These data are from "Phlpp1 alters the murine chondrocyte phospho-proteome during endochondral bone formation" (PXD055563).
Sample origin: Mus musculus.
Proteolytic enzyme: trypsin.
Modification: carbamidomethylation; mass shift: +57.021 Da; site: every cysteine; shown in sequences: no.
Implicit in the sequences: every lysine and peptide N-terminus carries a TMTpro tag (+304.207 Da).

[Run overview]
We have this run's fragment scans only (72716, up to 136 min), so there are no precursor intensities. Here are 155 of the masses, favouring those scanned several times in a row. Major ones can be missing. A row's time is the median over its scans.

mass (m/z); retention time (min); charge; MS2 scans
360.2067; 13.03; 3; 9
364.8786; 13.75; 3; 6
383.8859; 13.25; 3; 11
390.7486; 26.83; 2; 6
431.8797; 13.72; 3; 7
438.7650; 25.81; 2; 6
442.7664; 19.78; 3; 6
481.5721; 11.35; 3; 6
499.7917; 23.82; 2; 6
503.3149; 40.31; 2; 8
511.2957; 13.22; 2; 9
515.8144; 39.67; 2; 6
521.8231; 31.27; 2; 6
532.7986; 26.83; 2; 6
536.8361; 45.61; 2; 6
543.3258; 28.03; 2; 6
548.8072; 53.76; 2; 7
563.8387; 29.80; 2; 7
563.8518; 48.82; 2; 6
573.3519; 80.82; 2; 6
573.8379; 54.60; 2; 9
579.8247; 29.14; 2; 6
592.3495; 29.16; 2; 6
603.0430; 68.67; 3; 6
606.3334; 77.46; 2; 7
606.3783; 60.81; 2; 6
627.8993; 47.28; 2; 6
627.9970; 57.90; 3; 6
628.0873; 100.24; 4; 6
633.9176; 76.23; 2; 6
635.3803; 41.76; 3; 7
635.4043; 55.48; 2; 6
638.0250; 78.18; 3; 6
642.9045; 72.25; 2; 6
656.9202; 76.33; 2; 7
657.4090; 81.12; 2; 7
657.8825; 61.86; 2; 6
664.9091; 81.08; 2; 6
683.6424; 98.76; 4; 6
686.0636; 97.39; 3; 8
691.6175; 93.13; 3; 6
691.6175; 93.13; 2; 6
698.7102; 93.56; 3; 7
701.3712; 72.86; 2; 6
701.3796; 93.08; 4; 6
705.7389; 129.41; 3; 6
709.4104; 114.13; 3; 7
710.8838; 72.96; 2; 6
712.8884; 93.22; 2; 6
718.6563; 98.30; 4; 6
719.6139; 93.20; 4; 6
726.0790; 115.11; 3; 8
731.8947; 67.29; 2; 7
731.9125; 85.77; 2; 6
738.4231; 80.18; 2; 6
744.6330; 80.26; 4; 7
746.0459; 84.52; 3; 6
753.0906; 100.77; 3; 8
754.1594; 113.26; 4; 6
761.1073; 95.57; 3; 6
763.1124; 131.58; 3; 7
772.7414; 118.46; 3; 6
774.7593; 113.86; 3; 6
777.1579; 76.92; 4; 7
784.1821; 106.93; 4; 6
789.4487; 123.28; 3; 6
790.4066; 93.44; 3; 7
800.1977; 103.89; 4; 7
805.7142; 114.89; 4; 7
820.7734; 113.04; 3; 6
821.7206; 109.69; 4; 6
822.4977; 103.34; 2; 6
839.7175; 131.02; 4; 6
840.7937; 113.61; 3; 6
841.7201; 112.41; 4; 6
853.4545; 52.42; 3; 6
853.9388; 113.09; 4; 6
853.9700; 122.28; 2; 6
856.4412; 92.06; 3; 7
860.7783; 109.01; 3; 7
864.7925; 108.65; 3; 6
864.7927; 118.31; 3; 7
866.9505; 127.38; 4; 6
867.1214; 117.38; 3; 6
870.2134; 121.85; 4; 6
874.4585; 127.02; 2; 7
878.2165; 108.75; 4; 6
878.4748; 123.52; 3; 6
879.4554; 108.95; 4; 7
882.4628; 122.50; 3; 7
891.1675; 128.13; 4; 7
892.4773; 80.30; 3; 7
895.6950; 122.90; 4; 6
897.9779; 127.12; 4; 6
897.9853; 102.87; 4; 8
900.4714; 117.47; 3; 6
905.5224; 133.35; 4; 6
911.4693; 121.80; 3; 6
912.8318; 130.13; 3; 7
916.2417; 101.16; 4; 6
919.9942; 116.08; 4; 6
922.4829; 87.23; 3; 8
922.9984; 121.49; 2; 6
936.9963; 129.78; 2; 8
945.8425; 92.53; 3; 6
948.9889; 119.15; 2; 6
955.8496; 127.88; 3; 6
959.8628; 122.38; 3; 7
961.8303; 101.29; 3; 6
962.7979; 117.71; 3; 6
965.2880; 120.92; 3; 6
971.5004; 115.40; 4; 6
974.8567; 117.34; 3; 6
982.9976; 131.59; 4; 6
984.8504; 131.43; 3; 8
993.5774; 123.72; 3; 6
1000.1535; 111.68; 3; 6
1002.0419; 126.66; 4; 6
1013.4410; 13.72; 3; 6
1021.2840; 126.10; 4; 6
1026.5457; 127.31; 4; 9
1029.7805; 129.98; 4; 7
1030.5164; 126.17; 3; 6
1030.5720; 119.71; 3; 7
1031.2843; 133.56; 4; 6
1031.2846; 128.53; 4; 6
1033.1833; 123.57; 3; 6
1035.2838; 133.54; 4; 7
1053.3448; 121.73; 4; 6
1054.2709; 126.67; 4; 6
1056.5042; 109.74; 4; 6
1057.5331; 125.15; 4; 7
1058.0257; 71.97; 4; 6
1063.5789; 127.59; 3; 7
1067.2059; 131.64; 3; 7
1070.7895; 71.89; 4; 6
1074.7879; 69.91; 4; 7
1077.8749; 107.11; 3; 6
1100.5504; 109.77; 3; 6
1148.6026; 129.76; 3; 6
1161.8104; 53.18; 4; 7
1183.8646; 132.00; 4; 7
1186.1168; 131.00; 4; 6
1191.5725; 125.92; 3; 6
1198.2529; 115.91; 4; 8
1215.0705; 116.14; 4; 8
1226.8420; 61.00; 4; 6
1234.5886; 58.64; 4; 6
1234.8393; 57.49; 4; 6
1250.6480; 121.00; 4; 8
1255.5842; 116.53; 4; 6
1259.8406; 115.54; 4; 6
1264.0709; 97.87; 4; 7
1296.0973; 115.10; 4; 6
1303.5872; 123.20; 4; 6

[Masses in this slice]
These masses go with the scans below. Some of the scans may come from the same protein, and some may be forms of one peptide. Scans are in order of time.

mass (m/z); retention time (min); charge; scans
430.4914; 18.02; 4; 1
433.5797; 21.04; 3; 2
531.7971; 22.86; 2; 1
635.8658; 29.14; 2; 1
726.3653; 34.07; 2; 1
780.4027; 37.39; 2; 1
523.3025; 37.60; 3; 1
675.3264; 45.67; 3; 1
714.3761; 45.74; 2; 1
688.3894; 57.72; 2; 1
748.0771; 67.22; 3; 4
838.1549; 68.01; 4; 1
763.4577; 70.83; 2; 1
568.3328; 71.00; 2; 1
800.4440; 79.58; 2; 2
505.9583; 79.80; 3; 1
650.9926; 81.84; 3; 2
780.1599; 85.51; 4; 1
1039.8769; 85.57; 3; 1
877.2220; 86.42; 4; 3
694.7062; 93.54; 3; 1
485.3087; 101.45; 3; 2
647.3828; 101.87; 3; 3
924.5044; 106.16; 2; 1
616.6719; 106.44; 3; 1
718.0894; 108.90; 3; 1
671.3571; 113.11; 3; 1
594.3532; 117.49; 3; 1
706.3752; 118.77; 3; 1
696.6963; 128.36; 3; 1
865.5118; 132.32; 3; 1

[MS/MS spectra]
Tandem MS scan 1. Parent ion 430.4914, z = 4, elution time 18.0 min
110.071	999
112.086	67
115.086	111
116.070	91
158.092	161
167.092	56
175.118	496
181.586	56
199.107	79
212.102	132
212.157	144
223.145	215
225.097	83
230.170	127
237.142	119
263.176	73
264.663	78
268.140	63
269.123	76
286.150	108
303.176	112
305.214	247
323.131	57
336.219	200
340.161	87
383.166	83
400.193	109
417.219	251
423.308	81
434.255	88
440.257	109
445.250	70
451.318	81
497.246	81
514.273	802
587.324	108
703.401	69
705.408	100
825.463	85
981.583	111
Sequences that fit:
* EKDSHPNQR, 0.98
Source protein: Guanine nucleotide exchange factor subunit RIC1 (Ric1, Q69ZJ7)
Matched peaks: 175.118 y1+ | 303.176 y2+ | 417.219 y3+ | 514.273 y4+ | 434.255 b1+ | 981.583 b3+ | 158.092 y1-NH3+ | 286.150 y2-NH3+ | 400.193 y3-NH3+ | 497.246 y4-NH3+ | 212.102 internal PN | 225.097 internal SH | 340.161 internal PNQ | 110.071 immonium H | 112.086 immonium R-NH3 | 305.214 intact tag

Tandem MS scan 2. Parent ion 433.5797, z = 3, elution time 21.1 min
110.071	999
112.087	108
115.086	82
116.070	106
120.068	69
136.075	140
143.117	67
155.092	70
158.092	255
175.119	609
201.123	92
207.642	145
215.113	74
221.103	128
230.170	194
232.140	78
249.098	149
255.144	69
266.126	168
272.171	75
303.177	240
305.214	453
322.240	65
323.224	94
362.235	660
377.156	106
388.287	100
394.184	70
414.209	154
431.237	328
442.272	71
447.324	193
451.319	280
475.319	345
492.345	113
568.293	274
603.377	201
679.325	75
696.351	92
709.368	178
Sequences that fit:
* GLQQHQAGR, 0.99
Source protein: Mitochondrial inner membrane protein Mpv17 (Mpv17, P19258)
Matched peaks: 175.119 y1+ | 232.140 y2+ | 303.177 y3+ | 431.237 y4+ | 568.293 y5+ | 696.351 y6+ | 362.235 b1+ | 475.319 b2+ | 603.377 b3+ | 158.092 y1-NH3+ | 215.113 y2-NH3+ | 414.209 y4-NH3+ | 679.325 y6-NH3+ | 447.324 a2+ | 266.126 internal QH | 394.184 internal QQH | 110.071 immonium H | 112.087 immonium R-NH3 | 305.214 intact tag

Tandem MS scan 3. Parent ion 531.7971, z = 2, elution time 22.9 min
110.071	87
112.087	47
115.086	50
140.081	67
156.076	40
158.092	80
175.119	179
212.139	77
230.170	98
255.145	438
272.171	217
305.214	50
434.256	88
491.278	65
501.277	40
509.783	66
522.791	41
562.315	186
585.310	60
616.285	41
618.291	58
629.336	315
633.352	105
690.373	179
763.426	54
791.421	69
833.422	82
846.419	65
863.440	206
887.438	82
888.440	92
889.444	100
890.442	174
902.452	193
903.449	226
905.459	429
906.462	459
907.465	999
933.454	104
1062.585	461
Sequences that fit:
* EGAAGTPR, 0.99
Source protein: Adaptin ear-binding coat-associated protein 2 (Necap2, Q9D1J1)
Matched peaks: 175.119 y1+ | 272.171 y2+ | 501.277 y5+ | 629.336 y7+ | 434.256 b1+ | 491.278 b2+ | 562.315 b3+ | 633.352 b4+ | 690.373 b5+ | 791.421 b6+ | 158.092 y1-NH3+ | 255.145 y2-NH3+ | 763.426 a6+ | 522.791 prec-H2O++ | 1062.585 prec+ | 112.087 immonium R-NH3 | 305.214 intact tag

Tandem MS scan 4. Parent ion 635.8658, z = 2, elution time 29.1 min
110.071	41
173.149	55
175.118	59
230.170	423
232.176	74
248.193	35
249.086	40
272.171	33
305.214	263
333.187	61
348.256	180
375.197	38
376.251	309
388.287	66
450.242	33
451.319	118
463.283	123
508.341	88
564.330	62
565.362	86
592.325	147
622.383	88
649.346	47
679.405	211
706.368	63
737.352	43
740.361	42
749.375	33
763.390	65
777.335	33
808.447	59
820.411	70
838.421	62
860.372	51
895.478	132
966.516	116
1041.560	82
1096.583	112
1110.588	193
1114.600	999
Sequences that fit:
* ASEGGGGK, 0.99
Source protein: Acetyl-CoA carboxylase 1 (Acaca, Q5SWU9) (or a close relative)
Matched peaks: 451.319 y1+ | 508.341 y2+ | 565.362 y3+ | 622.383 y4+ | 679.405 y5+ | 808.447 y6+ | 895.478 y7+ | 376.251 b1+ | 463.283 b2+ | 592.325 b3+ | 649.346 b4+ | 706.368 b5+ | 763.390 b6+ | 820.411 b7+ | 348.256 a1+ | 564.330 a3+ | 305.214 intact tag

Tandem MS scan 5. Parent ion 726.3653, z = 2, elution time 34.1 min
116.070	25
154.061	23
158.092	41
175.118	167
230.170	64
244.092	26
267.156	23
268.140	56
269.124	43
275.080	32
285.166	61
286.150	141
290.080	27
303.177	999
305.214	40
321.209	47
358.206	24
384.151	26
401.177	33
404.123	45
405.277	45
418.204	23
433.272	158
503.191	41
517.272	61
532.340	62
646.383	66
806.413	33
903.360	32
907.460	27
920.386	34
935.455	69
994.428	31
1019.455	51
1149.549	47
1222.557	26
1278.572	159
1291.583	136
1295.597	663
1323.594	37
Sequences that fit:
* QVNCEVDQR, 0.99
Source protein: Acetyl-CoA carboxylase 1 (Acaca, Q5SWU9)
Matched peaks: 175.118 y1+ | 303.177 y2+ | 418.204 y3+ | 517.272 y4+ | 920.386 y7+ | 1019.455 y8+ | 433.272 b1+ | 532.340 b2+ | 646.383 b3+ | 806.413 b4+ | 935.455 b5+ | 1149.549 b7+ | 158.092 y1-NH3+ | 285.166 y2-H2O+ | 286.150 y2-NH3+ | 401.177 y3-NH3+ | 903.360 y7-NH3+ | 405.277 a1+ | 907.460 a5+ | 244.092 internal DQ | 275.080 internal NC | 290.080 internal CE | 404.123 internal NCE | 503.191 internal VNCE | 305.214 intact tag

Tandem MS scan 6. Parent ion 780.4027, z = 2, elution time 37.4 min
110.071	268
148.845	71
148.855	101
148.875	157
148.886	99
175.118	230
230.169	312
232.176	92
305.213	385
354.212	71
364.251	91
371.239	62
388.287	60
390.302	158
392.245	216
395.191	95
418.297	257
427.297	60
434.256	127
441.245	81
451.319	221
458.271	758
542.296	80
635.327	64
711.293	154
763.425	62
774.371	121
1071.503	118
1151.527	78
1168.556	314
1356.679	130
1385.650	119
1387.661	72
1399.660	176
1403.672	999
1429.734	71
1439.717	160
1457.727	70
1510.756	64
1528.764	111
Sequences that fit:
* SPPAENSDSPVR, 0.99
Source protein: Supervillin (Svil, Q8K4L3)
Matched peaks: 175.118 y1+ | 371.239 y3+ | 458.271 y4+ | 774.371 y7+ | 1071.503 y10+ | 1168.556 y11+ | 392.245 b1+ | 354.212 y3-NH3+ | 441.245 y4-NH3+ | 1151.527 y11-NH3+ | 364.251 a1+ | 395.191 internal PPAE | 305.213 intact tag

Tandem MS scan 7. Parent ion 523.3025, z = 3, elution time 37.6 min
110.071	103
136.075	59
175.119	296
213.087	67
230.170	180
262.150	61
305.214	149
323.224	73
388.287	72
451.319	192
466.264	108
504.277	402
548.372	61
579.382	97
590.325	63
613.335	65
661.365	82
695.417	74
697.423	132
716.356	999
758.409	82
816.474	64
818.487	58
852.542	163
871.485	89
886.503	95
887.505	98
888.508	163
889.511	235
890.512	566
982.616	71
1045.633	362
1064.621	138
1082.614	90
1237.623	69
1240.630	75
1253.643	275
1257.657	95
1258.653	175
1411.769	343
Sequences that fit:
* KDPDVTER, 0.90
Source protein: Supervillin (Svil, Q8K4L3)
Matched peaks: 175.119 y1+ | 504.277 y4+ | 716.356 y6+ | 852.542 b2+ | 1064.621 b4+ | 305.214 intact tag

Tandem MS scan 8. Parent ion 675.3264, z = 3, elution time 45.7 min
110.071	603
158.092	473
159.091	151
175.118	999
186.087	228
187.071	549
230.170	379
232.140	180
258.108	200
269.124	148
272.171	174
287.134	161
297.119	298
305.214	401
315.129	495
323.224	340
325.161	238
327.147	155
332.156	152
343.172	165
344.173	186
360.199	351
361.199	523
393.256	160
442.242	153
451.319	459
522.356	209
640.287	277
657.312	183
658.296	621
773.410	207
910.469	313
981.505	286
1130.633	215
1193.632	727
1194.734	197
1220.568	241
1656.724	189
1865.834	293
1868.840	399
Sequences that fit:
* REEEEENVQSEWR, 0.90
Source protein: Supervillin (Svil, Q8K4L3)
Matched peaks: 175.118 y1+ | 361.199 y2+ | 360.199 b3++ | 1220.568 b7+ | 158.092 y1-NH3+ | 344.173 y2-NH3+ | 159.091 immonium W | 305.214 intact tag

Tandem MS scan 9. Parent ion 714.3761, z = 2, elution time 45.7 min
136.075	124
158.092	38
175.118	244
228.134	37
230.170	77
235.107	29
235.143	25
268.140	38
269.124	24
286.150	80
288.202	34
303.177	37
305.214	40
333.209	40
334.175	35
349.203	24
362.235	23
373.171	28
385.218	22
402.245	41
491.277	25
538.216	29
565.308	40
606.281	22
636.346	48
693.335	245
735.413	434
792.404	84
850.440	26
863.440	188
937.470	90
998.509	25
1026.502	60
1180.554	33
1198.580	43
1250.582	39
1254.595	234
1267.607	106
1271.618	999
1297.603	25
Sequences that fit:
* GESDVAYVQR, 0.99
Source protein: Coiled-coil domain-containing protein 137 (Ccdc137, Q8R0K4)
Matched peaks: 175.118 y1+ | 303.177 y2+ | 402.245 y3+ | 565.308 y4+ | 636.346 y5+ | 735.413 y6+ | 850.440 y7+ | 937.470 y8+ | 362.235 b1+ | 491.277 b2+ | 693.335 b4+ | 792.404 b5+ | 863.440 b6+ | 1026.502 b7+ | 158.092 y1-NH3+ | 286.150 y2-NH3+ | 385.218 y3-NH3+ | 998.509 a7+ | 228.134 internal VQ | 235.107 internal AY | 334.175 internal VAY | 373.171 internal SDVA | 136.075 immonium Y | 305.214 intact tag

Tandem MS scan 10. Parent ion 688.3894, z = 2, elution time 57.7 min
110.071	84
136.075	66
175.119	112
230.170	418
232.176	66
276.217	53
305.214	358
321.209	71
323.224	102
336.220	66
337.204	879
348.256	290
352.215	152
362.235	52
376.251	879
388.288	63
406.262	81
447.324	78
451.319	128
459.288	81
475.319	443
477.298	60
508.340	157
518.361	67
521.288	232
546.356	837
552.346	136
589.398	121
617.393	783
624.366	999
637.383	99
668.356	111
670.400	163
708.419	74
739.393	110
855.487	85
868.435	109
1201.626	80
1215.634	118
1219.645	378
Sequences that fit:
* TDFAEGK, 0.90
Source protein: DnaJ heat shock protein family (Hsp40) member C13 (Dnajc13, D4AFX7)
Matched peaks: 451.319 y1+ | 508.340 y2+ | 637.383 y3+ | 708.419 y4+ | 855.487 y5+ | 406.262 b1+ | 521.288 b2+ | 668.356 b3+ | 739.393 b4+ | 868.435 b5+ | 305.214 intact tag

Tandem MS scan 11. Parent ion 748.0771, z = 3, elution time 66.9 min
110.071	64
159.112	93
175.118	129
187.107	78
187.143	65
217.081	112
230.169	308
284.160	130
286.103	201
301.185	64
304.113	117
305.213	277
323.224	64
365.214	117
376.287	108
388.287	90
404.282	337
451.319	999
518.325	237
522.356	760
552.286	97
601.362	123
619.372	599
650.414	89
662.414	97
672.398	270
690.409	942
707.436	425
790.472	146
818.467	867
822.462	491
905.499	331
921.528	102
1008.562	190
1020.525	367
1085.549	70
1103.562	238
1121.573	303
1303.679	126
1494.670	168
Sequences that fit:
* VNTAGASDTLSVN(deam)GQAK, 0.99
Source protein: Golgi resident protein GCP60 (Acbd3, Q8BMP6)
Matched peaks: 451.319 y1+ | 522.356 y2+ | 650.414 y3+ | 707.436 y4+ | 822.462 y5+ | 921.528 y6+ | 1008.562 y7+ | 404.282 b1+ | 518.325 b2+ | 619.372 b3+ | 690.409 b4+ | 818.467 b6+ | 905.499 b7+ | 1020.525 b8+ | 1121.573 b9+ | 601.362 b3-H2O+ | 672.398 b4-H2O+ | 1103.562 b9-H2O+ | 1303.679 b11-H2O+ | 376.287 a1+ | 662.414 a4+ | 790.472 a6+ | 159.112 internal SV-CO | 187.107 internal SV | 217.081 internal DT | 286.103 internal SDT-H2O | 304.113 internal SDT | 305.213 intact tag

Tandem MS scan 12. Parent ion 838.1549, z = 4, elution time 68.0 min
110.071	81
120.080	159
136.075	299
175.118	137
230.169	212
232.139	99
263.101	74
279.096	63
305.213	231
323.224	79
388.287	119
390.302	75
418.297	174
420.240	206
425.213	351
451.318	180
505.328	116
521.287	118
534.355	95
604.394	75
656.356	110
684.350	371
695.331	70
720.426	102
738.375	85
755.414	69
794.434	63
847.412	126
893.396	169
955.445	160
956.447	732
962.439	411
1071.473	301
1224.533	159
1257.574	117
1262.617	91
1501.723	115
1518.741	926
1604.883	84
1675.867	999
Sequences that fit:
* DTYYDFDAEAADHKQEEDM(ox)K, 0.90
Source protein: Transcription elongation factor SPT6 (Supt6h, Q62383)
Matched peaks: 451.318 y1+ | 420.240 b1+ | 521.287 b2+ | 684.350 b3+ | 847.412 b4+ | 962.439 b5+ | 1224.533 b7+ | 534.355 y2-CH4SO+ | 1604.883 y8-CH4SO+ | 656.356 a3+ | 110.071 immonium H | 120.080 immonium F | 136.075 immonium Y | 305.213 intact tag

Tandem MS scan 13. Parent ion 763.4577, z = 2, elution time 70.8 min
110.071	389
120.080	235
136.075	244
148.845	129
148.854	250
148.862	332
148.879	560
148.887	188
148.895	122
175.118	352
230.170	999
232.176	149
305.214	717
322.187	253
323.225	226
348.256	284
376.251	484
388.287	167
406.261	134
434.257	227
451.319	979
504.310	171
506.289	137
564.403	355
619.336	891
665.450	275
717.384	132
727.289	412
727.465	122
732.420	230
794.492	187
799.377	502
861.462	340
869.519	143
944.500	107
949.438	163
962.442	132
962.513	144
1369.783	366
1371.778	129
Sequences that fit:
* AQDIETLK, 0.99
Source protein: Transcription elongation factor SPT6 (Supt6h, Q62383)
Matched peaks: 451.319 y1+ | 564.403 y2+ | 665.450 y3+ | 794.492 y4+ | 376.251 b1+ | 504.310 b2+ | 619.336 b3+ | 732.420 b4+ | 861.462 b5+ | 962.513 b6+ | 944.500 b6-H2O+ | 348.256 a1+ | 305.214 intact tag

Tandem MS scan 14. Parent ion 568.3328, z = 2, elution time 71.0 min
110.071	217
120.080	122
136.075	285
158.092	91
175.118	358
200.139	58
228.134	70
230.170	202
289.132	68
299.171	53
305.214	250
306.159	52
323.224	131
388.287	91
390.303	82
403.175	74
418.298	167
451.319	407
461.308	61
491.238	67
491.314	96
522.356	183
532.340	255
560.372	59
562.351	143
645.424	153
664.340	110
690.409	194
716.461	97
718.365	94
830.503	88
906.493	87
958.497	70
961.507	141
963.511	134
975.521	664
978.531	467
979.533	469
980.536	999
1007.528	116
Sequences that fit:
* INIANMR, 0.99
Source protein: Adaptin ear-binding coat-associated protein 2 (Necap2, Q9D1J1)
Matched peaks: 175.118 y1+ | 306.159 y2+ | 491.238 y4+ | 718.365 y6+ | 418.298 b1+ | 532.340 b2+ | 645.424 b3+ | 716.461 b4+ | 830.503 b5+ | 158.092 y1-NH3+ | 289.132 y2-NH3+ | 403.175 y3-NH3+ | 390.303 a1+ | 299.171 internal NIA | 305.214 intact tag

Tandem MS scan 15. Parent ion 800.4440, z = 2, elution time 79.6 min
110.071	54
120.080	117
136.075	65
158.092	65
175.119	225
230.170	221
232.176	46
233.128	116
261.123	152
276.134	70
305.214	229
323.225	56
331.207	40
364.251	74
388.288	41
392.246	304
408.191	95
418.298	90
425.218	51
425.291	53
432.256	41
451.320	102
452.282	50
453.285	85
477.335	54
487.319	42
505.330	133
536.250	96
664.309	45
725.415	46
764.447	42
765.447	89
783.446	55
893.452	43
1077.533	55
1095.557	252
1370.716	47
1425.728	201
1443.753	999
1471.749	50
Sequences that fit:
* SIPYFQQTGVR, 0.99
Source protein: Phosphoglucomutase-1 (Pgm1, Q9D0F9)
Matched peaks: 175.119 y1+ | 331.207 y3+ | 432.256 y4+ | 1095.557 y9+ | 392.246 b1+ | 505.330 b2+ | 765.447 b4+ | 158.092 y1-NH3+ | 487.319 b2-H2O+ | 364.251 a1+ | 477.335 a2+ | 408.191 internal PYF | 536.250 internal PYFQ | 664.309 internal PYFQQ | 120.080 immonium F | 136.075 immonium Y | 305.214 intact tag

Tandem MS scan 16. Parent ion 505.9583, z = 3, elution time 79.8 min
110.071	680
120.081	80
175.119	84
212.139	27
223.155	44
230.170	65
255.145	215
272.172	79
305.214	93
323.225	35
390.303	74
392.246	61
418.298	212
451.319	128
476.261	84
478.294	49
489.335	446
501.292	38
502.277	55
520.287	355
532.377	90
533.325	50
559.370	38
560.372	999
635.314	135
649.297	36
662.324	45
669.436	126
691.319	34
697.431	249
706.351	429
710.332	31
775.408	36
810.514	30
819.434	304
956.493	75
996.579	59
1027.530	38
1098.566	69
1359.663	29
Sequences that fit:
* IAAHLADFTPR, 0.99
Source protein: DnaJ heat shock protein family (Hsp40) member C13 (Dnajc13, D4AFX7)
Matched peaks: 175.119 y1+ | 272.172 y2+ | 520.287 y4+ | 635.314 y5+ | 706.351 y6+ | 819.434 y7+ | 956.493 y8+ | 1027.530 y9+ | 1098.566 y10+ | 418.298 b1+ | 489.335 b2+ | 560.372 b3+ | 697.431 b4+ | 810.514 b5+ | 996.579 b7+ | 255.145 y2-NH3+ | 502.277 y4-H2O+ | 390.303 a1+ | 532.377 a3+ | 669.436 a4+ | 110.071 immonium H | 120.081 immonium F | 305.214 intact tag

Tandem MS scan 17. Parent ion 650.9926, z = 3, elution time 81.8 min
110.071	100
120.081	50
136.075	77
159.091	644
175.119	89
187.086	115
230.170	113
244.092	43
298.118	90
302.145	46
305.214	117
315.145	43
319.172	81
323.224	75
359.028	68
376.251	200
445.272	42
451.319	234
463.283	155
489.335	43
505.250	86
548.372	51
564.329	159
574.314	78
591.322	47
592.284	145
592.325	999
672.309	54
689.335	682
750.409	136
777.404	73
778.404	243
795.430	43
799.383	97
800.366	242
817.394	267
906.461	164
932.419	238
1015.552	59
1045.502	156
Sequences that fit:
* ASEWQLDQPSWSGR, 0.99
Source protein: Adaptin ear-binding coat-associated protein 2 (Necap2, Q9D1J1)
Matched peaks: 175.119 y1+ | 319.172 y3+ | 505.250 y4+ | 592.284 y5+ | 689.335 y6+ | 817.394 y7+ | 932.419 y8+ | 1045.502 y9+ | 376.251 b1+ | 463.283 b2+ | 592.325 b3+ | 778.404 b4+ | 906.461 b5+ | 302.145 y3-NH3+ | 672.309 y6-NH3+ | 799.383 y7-H2O+ | 800.366 y7-NH3+ | 445.272 b2-H2O+ | 574.314 b3-H2O+ | 564.329 a3+ | 750.409 a4+ | 244.092 internal DQ | 315.145 internal WQ | 159.091 immonium W | 305.214 intact tag

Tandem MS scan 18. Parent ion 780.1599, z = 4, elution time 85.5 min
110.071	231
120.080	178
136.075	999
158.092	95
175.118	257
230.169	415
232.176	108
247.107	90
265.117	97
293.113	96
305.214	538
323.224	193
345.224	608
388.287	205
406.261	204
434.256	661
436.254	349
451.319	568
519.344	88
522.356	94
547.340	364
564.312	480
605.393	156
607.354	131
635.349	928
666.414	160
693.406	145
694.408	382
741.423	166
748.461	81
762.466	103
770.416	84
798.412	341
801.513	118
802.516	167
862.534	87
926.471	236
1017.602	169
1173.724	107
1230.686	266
Sequences that fit:
* MQAYQYEQISADPDKPLADGIR, 0.90
Source protein: Transcription elongation factor SPT6 (Supt6h, Q62383)
Matched peaks: 175.118 y1+ | 345.224 y3+ | 741.423 y7+ | 1173.724 y8+ | 693.406 y10++ | 436.254 b1+ | 564.312 b2+ | 635.349 b3+ | 798.412 b4+ | 926.471 b5+ | 158.092 y1-NH3+ | 607.354 a3+ | 770.416 a4+ | 265.117 internal YE-CO | 293.113 internal YE | 136.075 immonium Y | 305.214 intact tag

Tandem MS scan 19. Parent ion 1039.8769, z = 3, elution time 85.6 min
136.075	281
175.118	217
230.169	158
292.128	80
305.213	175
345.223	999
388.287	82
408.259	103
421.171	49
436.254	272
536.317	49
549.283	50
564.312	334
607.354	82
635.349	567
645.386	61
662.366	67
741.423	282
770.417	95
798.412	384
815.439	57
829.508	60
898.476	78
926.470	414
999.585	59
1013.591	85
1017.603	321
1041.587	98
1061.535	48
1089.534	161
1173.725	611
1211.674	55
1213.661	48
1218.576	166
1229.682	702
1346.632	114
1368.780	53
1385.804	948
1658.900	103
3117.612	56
Same neutral mass as scan 18, at another charge and at about the same time. The peaks in common include scan 18's b2+, b3+, b4+, b5+, y1+, y3+, y7+ and y8+.
Sequences that fit:
* MQAYQYEQISADPDKPLADGIR, 0.99
Source protein: Transcription elongation factor SPT6 (Supt6h, Q62383)
Matched peaks: 175.118 y1+ | 345.223 y3+ | 741.423 y7+ | 1173.725 y8+ | 1385.804 y10+ | 1658.900 y13+ | 436.254 b1+ | 564.312 b2+ | 635.349 b3+ | 798.412 b4+ | 926.470 b5+ | 1089.534 b6+ | 1218.576 b7+ | 1346.632 b8+ | 1368.780 y10-NH3+ | 408.259 a1+ | 536.317 a2+ | 607.354 a3+ | 770.417 a4+ | 898.476 a5+ | 1061.535 a6+ | 3117.612 prec+ | 292.128 internal YQ | 421.171 internal QYE | 645.386 internal PDK | 136.075 immonium Y | 305.213 intact tag

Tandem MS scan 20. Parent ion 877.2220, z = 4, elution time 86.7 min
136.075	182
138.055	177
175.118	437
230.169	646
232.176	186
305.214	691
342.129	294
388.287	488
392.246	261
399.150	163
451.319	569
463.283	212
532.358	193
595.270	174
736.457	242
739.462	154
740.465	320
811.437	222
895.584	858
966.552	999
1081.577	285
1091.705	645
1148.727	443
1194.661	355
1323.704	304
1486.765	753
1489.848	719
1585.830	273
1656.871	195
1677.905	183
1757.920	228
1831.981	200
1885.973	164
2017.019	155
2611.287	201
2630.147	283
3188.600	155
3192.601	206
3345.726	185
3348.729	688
Sequences that fit:
* SAKPVGPEDMGATAVYELDTEKER, 0.99
Source protein: RING finger protein 113A (Rnf113a2, Q9D7A3)
Matched peaks: 175.118 y1+ | 736.457 y3+ | 966.552 y5+ | 1081.577 y6+ | 1194.661 y7+ | 1323.704 y8+ | 1486.765 y9+ | 1585.830 y10+ | 1656.871 y11+ | 1757.920 y12+ | 1885.973 y14+ | 2017.019 y15+ | 2611.287 y21+ | 392.246 b1+ | 463.283 b2+ | 895.584 b3+ | 1091.705 b5+ | 1148.727 b6+ | 1489.848 b9+ | 1677.905 b11+ | 1831.981 b13-H2O+ | 342.129 internal PED | 399.150 internal GPED | 595.270 internal PVGPED | 136.075 immonium Y | 305.214 intact tag

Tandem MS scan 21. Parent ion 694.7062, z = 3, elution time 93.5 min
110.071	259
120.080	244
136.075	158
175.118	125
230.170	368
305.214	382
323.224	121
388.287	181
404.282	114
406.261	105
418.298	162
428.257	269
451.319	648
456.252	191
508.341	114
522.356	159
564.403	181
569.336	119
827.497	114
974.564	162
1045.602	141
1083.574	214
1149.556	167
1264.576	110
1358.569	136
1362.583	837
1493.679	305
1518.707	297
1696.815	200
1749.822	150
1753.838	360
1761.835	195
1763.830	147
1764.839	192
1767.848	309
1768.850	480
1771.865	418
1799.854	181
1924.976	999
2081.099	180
Sequences that fit: not identified

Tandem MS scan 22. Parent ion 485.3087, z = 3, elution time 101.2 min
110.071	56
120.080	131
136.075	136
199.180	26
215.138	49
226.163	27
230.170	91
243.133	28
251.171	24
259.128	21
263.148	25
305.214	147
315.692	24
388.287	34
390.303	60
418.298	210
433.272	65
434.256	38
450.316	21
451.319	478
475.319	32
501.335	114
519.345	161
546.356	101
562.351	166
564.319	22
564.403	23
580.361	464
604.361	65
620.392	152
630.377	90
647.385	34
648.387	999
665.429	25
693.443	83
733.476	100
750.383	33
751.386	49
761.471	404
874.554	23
Sequences that fit:
* LTELLEK, 0.98
Source protein: DnaJ heat shock protein family (Hsp40) member C13 (Dnajc13, D4AFX7)
Matched peaks: 451.319 y1+ | 226.163 y1++ | 580.361 y2+ | 693.443 y3+ | 418.298 b1+ | 519.345 b2+ | 648.387 b3+ | 761.471 b4+ | 874.554 b5+ | 562.351 y2-H2O+ | 501.335 b2-H2O+ | 630.377 b3-H2O+ | 390.303 a1+ | 620.392 a3+ | 733.476 a4+ | 215.138 internal EL-CO | 243.133 internal EL | 305.214 intact tag

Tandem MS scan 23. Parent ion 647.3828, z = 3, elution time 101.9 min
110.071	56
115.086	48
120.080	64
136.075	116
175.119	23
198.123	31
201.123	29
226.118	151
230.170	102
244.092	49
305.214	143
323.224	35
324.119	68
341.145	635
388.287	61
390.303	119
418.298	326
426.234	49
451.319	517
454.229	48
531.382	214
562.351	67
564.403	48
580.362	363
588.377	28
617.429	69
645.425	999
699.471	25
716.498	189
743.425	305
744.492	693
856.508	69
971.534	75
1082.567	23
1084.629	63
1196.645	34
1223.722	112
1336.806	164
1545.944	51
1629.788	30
Sequences that fit:
* ILNVPQDLYEK, 0.99
Source protein: Acetyl-CoA carboxylase 1 (Acaca, Q5SWU9)
Matched peaks: 451.319 y1+ | 580.362 y2+ | 743.425 y3+ | 856.508 y4+ | 971.534 y5+ | 1196.645 y7+ | 418.298 b1+ | 531.382 b2+ | 645.425 b3+ | 744.492 b4+ | 1084.629 b7+ | 562.351 y2-H2O+ | 1082.567 y6-NH3+ | 390.303 a1+ | 617.429 a3+ | 716.498 a4+ | 198.123 internal PQ-CO | 226.118 internal PQ | 244.092 internal QD | 341.145 internal PQD | 454.229 internal PQDL | 136.075 immonium Y | 305.214 intact tag

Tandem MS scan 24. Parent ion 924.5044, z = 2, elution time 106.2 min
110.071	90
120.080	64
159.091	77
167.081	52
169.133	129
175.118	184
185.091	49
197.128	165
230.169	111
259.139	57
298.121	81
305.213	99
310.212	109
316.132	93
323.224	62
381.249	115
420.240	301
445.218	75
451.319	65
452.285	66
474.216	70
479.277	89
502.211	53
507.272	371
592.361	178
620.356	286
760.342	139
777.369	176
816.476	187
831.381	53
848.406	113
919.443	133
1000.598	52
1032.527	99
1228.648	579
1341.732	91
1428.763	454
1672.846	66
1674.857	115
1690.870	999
Sequences that fit:
* DSLPVIAAPSMWTR, 0.99
Source protein: Golgi resident protein GCP60 (Acbd3, Q8BMP6)
Matched peaks: 175.118 y1+ | 777.369 y6+ | 848.406 y7+ | 919.443 y8+ | 1032.527 y9+ | 1228.648 y11+ | 1341.732 y12+ | 1428.763 y13+ | 420.240 b1+ | 507.272 b2+ | 620.356 b3+ | 816.476 b5+ | 1000.598 b7+ | 259.139 y2-NH3+ | 445.218 y3-NH3+ | 760.342 y6-NH3+ | 831.381 y7-NH3+ | 479.277 a2+ | 592.361 a3+ | 167.081 internal PS-H2O | 169.133 internal PV-CO | 185.091 internal PS | 197.128 internal PV | 298.121 internal PSM-H2O | 310.212 internal LPV | 316.132 internal PSM | 381.249 internal PVIA | 452.285 internal PVIAA | 502.211 internal PSMW | 159.091 immonium W | 305.213 intact tag

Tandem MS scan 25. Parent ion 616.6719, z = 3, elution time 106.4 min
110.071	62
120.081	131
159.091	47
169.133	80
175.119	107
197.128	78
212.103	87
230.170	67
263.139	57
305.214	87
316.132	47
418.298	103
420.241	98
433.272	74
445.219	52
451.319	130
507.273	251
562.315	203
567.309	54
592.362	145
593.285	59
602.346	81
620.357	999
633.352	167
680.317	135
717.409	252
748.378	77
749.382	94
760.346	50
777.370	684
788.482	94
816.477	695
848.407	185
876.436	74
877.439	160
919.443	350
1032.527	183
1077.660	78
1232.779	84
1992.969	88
Same neutral mass as scan 24, in a different charge state and at about the same time. The peaks in common include that scan's b2+, b3+, b5+, y1+, y6+, y7+, y8+ and y9+.
Sequences that fit:
* DSLPVIAAPSMWTR, 0.99
Source protein: Golgi resident protein GCP60 (Acbd3, Q8BMP6)
Matched peaks: 175.119 y1+ | 593.285 y4+ | 680.317 y5+ | 777.370 y6+ | 848.407 y7+ | 919.443 y8+ | 1032.527 y9+ | 420.241 b1+ | 507.273 b2+ | 620.357 b3+ | 717.409 b4+ | 816.477 b5+ | 445.219 y3-NH3+ | 760.346 y6-NH3+ | 602.346 b3-H2O+ | 592.362 a3+ | 788.482 a5+ | 169.133 internal PV-CO | 197.128 internal PV | 316.132 internal PSM | 159.091 immonium W | 305.214 intact tag

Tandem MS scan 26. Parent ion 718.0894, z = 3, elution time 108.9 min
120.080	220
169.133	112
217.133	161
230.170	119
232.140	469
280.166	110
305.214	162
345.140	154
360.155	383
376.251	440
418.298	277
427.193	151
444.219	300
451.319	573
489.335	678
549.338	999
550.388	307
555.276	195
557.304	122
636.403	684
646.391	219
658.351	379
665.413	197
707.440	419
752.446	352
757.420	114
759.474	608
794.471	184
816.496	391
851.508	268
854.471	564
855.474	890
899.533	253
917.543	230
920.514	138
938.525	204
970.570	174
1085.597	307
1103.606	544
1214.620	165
Sequences that fit:
* LMPLGTADVVVSDVK, 0.99
Source protein: Multivesicular body subunit 12A (Mvb12a, Q78HU3)
Matched peaks: 451.319 y1+ | 550.388 y2+ | 665.413 y3+ | 752.446 y4+ | 851.508 y5+ | 418.298 b1+ | 549.338 b2+ | 646.391 b3+ | 759.474 b4+ | 816.496 b5+ | 917.543 b6+ | 1103.606 b8+ | 899.533 b6-H2O+ | 970.570 b7-H2O+ | 1085.597 b8-H2O+ | 345.140 internal GTAD | 555.276 internal PLGTAD | 305.214 intact tag
Apparently also in the isolation window: AIFASGSPFDPVTLPDGR (3+), giving 232.140 y2+ | 444.219 y4+ | 489.335 b2+ | 557.304 y5+ | 636.403 b3+ | 658.351 y6+ | 707.440 b4+ | 757.420 y7+ | 794.471 b5+ | 854.471 y8+ | 938.525 b7+

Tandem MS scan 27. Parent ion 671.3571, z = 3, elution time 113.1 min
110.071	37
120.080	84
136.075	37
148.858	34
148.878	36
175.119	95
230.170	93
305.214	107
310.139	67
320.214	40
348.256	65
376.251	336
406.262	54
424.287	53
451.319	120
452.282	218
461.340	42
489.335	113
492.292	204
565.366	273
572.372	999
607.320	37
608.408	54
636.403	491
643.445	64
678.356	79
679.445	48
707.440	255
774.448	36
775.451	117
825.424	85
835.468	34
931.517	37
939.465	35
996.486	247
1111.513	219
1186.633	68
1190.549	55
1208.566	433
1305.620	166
Sequences that fit:
* FLAAPPN(deam)GNFADAVFR, 0.99
Source protein: DnaJ heat shock protein family (Hsp40) member C13 (Dnajc13, D4AFX7)
Matched peaks: 175.119 y1+ | 492.292 y4+ | 607.320 y5+ | 678.356 y6+ | 825.424 y7+ | 939.465 y8+ | 996.486 y9+ | 1111.513 y10+ | 1208.566 y11+ | 1305.620 y12+ | 452.282 b1+ | 565.366 b2+ | 636.403 b3+ | 707.440 b4+ | 1190.549 y11-H2O+ | 424.287 a1+ | 608.408 a3+ | 679.445 a4+ | 310.139 internal PPN(deam) | 120.080 immonium F | 305.214 intact tag

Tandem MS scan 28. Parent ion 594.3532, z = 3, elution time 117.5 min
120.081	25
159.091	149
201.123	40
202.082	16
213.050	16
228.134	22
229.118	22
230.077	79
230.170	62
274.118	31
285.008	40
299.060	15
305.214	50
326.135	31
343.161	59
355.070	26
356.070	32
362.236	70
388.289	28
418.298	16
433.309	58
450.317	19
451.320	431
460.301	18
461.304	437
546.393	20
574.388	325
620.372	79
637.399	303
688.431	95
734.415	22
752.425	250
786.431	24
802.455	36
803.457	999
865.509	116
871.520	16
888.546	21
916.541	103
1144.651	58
Sequences that fit:
* GVINDILDWK, 0.99
Source protein: Acetyl-CoA carboxylase 1 (Acaca, Q5SWU9)
Matched peaks: 451.320 y1+ | 637.399 y2+ | 752.425 y3+ | 865.509 y4+ | 362.236 b1+ | 461.304 b2+ | 574.388 b3+ | 688.431 b4+ | 803.457 b5+ | 916.541 b6+ | 1144.651 b8+ | 620.372 y2-NH3+ | 734.415 y3-H2O+ | 786.431 b5-NH3+ | 433.309 a2+ | 546.393 a3+ | 888.546 a6+ | 201.123 internal DI-CO | 202.082 internal ND-CO | 228.134 internal IN | 229.118 internal DI | 230.077 internal ND | 343.161 internal IND | 159.091 immonium W | 305.214 intact tag

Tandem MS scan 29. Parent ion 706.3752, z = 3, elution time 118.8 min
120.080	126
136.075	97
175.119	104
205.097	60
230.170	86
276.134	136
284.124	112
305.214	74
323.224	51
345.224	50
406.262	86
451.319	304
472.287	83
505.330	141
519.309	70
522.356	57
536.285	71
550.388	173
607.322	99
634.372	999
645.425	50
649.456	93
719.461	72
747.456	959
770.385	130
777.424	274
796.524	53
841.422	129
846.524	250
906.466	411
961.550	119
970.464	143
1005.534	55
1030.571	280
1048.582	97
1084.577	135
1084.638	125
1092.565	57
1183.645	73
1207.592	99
Sequences that fit:
* TVEIVDSVEAYATM(ox)LR, 0.99
Source protein: Phosphoglucomutase-1 (Pgm1, Q9D0F9)
Matched peaks: 175.119 y1+ | 536.285 y4+ | 607.322 y5+ | 770.385 y6+ | 841.422 y7+ | 970.464 y8+ | 406.262 b1+ | 505.330 b2+ | 634.372 b3+ | 747.456 b4+ | 846.524 b5+ | 961.550 b6+ | 1048.582 b7+ | 472.287 y4-CH4SO+ | 777.424 y7-CH4SO+ | 906.466 y8-CH4SO+ | 1005.534 y9-CH4SO+ | 1092.565 y10-CH4SO+ | 1207.592 y11-CH4SO+ | 1030.571 b7-H2O+ | 719.461 a4+ | 136.075 immonium Y | 305.214 intact tag

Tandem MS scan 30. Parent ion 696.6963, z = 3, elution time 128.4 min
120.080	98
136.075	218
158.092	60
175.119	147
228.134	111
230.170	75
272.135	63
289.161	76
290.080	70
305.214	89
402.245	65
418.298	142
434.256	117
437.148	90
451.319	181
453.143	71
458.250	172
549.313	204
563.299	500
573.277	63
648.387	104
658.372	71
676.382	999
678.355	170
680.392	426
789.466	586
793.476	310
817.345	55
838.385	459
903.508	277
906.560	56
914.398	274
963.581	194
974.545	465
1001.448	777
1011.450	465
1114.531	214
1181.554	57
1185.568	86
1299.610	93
Sequences that fit:
* EELLNALYCEFINR, 0.99
Source protein: Transcription elongation factor SPT6 (Supt6h, Q62383)
Matched peaks: 175.119 y1+ | 289.161 y2+ | 402.245 y3+ | 549.313 y4+ | 678.355 y5+ | 838.385 y6+ | 1001.448 y7+ | 1114.531 y8+ | 1185.568 y9+ | 1299.610 y10+ | 434.256 b1+ | 563.299 b2+ | 676.382 b3+ | 789.466 b4+ | 903.508 b5+ | 974.545 b6+ | 158.092 y1-NH3+ | 272.135 y2-NH3+ | 658.372 b3-H2O+ | 648.387 a3+ | 228.134 internal LN | 290.080 internal CE | 437.148 internal CEF | 453.143 internal YCE | 120.080 immonium F | 136.075 immonium Y | 305.214 intact tag
Apparently also in the isolation window: IFDLIGLPPEDDWPR (3+), giving 458.250 y3+ | 573.277 y4+ | 680.392 b3+ | 793.476 b4+ | 817.345 y6+ | 906.560 b5+ | 914.398 y7+ | 963.581 b6+ | 1011.450 y8+ | 1181.554 y10+

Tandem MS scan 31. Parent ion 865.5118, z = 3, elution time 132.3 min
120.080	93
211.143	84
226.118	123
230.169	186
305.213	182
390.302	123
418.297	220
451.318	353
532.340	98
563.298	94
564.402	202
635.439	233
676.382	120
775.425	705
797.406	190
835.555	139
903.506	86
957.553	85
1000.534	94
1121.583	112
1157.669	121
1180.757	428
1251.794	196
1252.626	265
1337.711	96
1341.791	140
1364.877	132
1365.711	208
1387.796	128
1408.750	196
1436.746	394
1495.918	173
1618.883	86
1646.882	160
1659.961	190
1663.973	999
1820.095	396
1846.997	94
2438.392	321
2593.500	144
Sequences that fit: none found

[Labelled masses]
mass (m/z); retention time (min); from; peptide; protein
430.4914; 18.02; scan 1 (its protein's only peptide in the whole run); EKDSHPNQR; Ric1 (rests on one peptide)
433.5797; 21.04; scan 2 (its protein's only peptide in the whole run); GLQQHQAGR; Mpv17 (rests on one peptide)
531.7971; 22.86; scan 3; EGAAGTPR; Necap2
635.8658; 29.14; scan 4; ASEGGGGK; Acaca (or a close relative)
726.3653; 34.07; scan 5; QVNCEVDQR; Acaca
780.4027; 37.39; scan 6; SPPAENSDSPVR; Svil
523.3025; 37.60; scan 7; KDPDVTER; Svil
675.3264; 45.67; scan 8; REEEEENVQSEWR; Svil
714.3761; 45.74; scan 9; GESDVAYVQR; Ccdc137
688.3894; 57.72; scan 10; TDFAEGK; Dnajc13
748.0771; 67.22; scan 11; VNTAGASDTLSVN(deam)GQAK; Acbd3
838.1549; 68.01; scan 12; DTYYDFDAEAADHKQEEDM(ox)K; Supt6h
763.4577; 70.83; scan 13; AQDIETLK; Supt6h
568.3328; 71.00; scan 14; INIANMR; Necap2
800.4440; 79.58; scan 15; SIPYFQQTGVR; Pgm1
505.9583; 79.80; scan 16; IAAHLADFTPR; Dnajc13
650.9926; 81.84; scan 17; ASEWQLDQPSWSGR; Necap2
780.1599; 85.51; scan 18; MQAYQYEQISADPDKPLADGIR; Supt6h
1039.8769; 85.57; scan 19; MQAYQYEQISADPDKPLADGIR; Supt6h
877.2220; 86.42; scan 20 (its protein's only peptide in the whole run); SAKPVGPEDMGATAVYELDTEKER; Rnf113a2 (rests on one peptide)
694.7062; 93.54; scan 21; not assigned; -
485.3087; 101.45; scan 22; LTELLEK; Dnajc13
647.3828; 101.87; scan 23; ILNVPQDLYEK; Acaca
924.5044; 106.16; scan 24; DSLPVIAAPSMWTR; Acbd3
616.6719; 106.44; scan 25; DSLPVIAAPSMWTR; Acbd3
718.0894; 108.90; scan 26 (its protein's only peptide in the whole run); LMPLGTADVVVSDVK; Mvb12a (rests on one peptide)
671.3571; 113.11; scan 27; FLAAPPN(deam)GNFADAVFR; Dnajc13
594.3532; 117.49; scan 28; GVINDILDWK; Acaca
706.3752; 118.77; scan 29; TVEIVDSVEAYATM(ox)LR; Pgm1
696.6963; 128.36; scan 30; EELLNALYCEFINR; Supt6h
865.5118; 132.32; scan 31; not assigned; -

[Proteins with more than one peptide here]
- Scans 3, 14 and 17: 3 peptides of Adaptin ear-binding coat-associated protein 2 (Necap2, Q9D1J1). These scans cover residues 32-45, 160-166 and 169-176 of its 266 residues.
- Scans 4, 5, 23 and 28: 4 peptides of Acetyl-CoA carboxylase 1 (Acaca, Q5SWU9). These scans cover residues 277-287, 311-318, 1338-1346 and 2199-2208 of its 2345 residues. 1 of the peptides could also come from a close relative.
- Scans 6, 7 and 8: 3 peptides of Supervillin (Svil, Q8K4L3). These scans cover residues 136-143, 869-880 and 1826-1838 of its 2170 residues.
- Scans 10, 16, 22 and 27: 4 peptides of DnaJ heat shock protein family (Hsp40) member C13 (Dnajc13, D4AFX7). These scans cover residues 102-108, 361-376, 1220-1230 and 2015-2021 of its 2248 residues.
- Scans 11, 24 and 25: 2 peptides of Golgi resident protein GCP60 (Acbd3, Q8BMP6). These scans cover residues 320-336 and 361-374 of its 525 residues.
- Scans 12, 13, 18, 19 and 30: 4 peptides of Transcription elongation factor SPT6 (Supt6h, Q62383). These scans cover residues 420-441, 830-837, 952-965 and 1298-1317 of its 1726 residues.
- Scans 15 and 29: 2 peptides of Phosphoglucomutase-1 (Pgm1, Q9D0F9). These scans cover residues 185-200 and 319-329 of its 562 residues.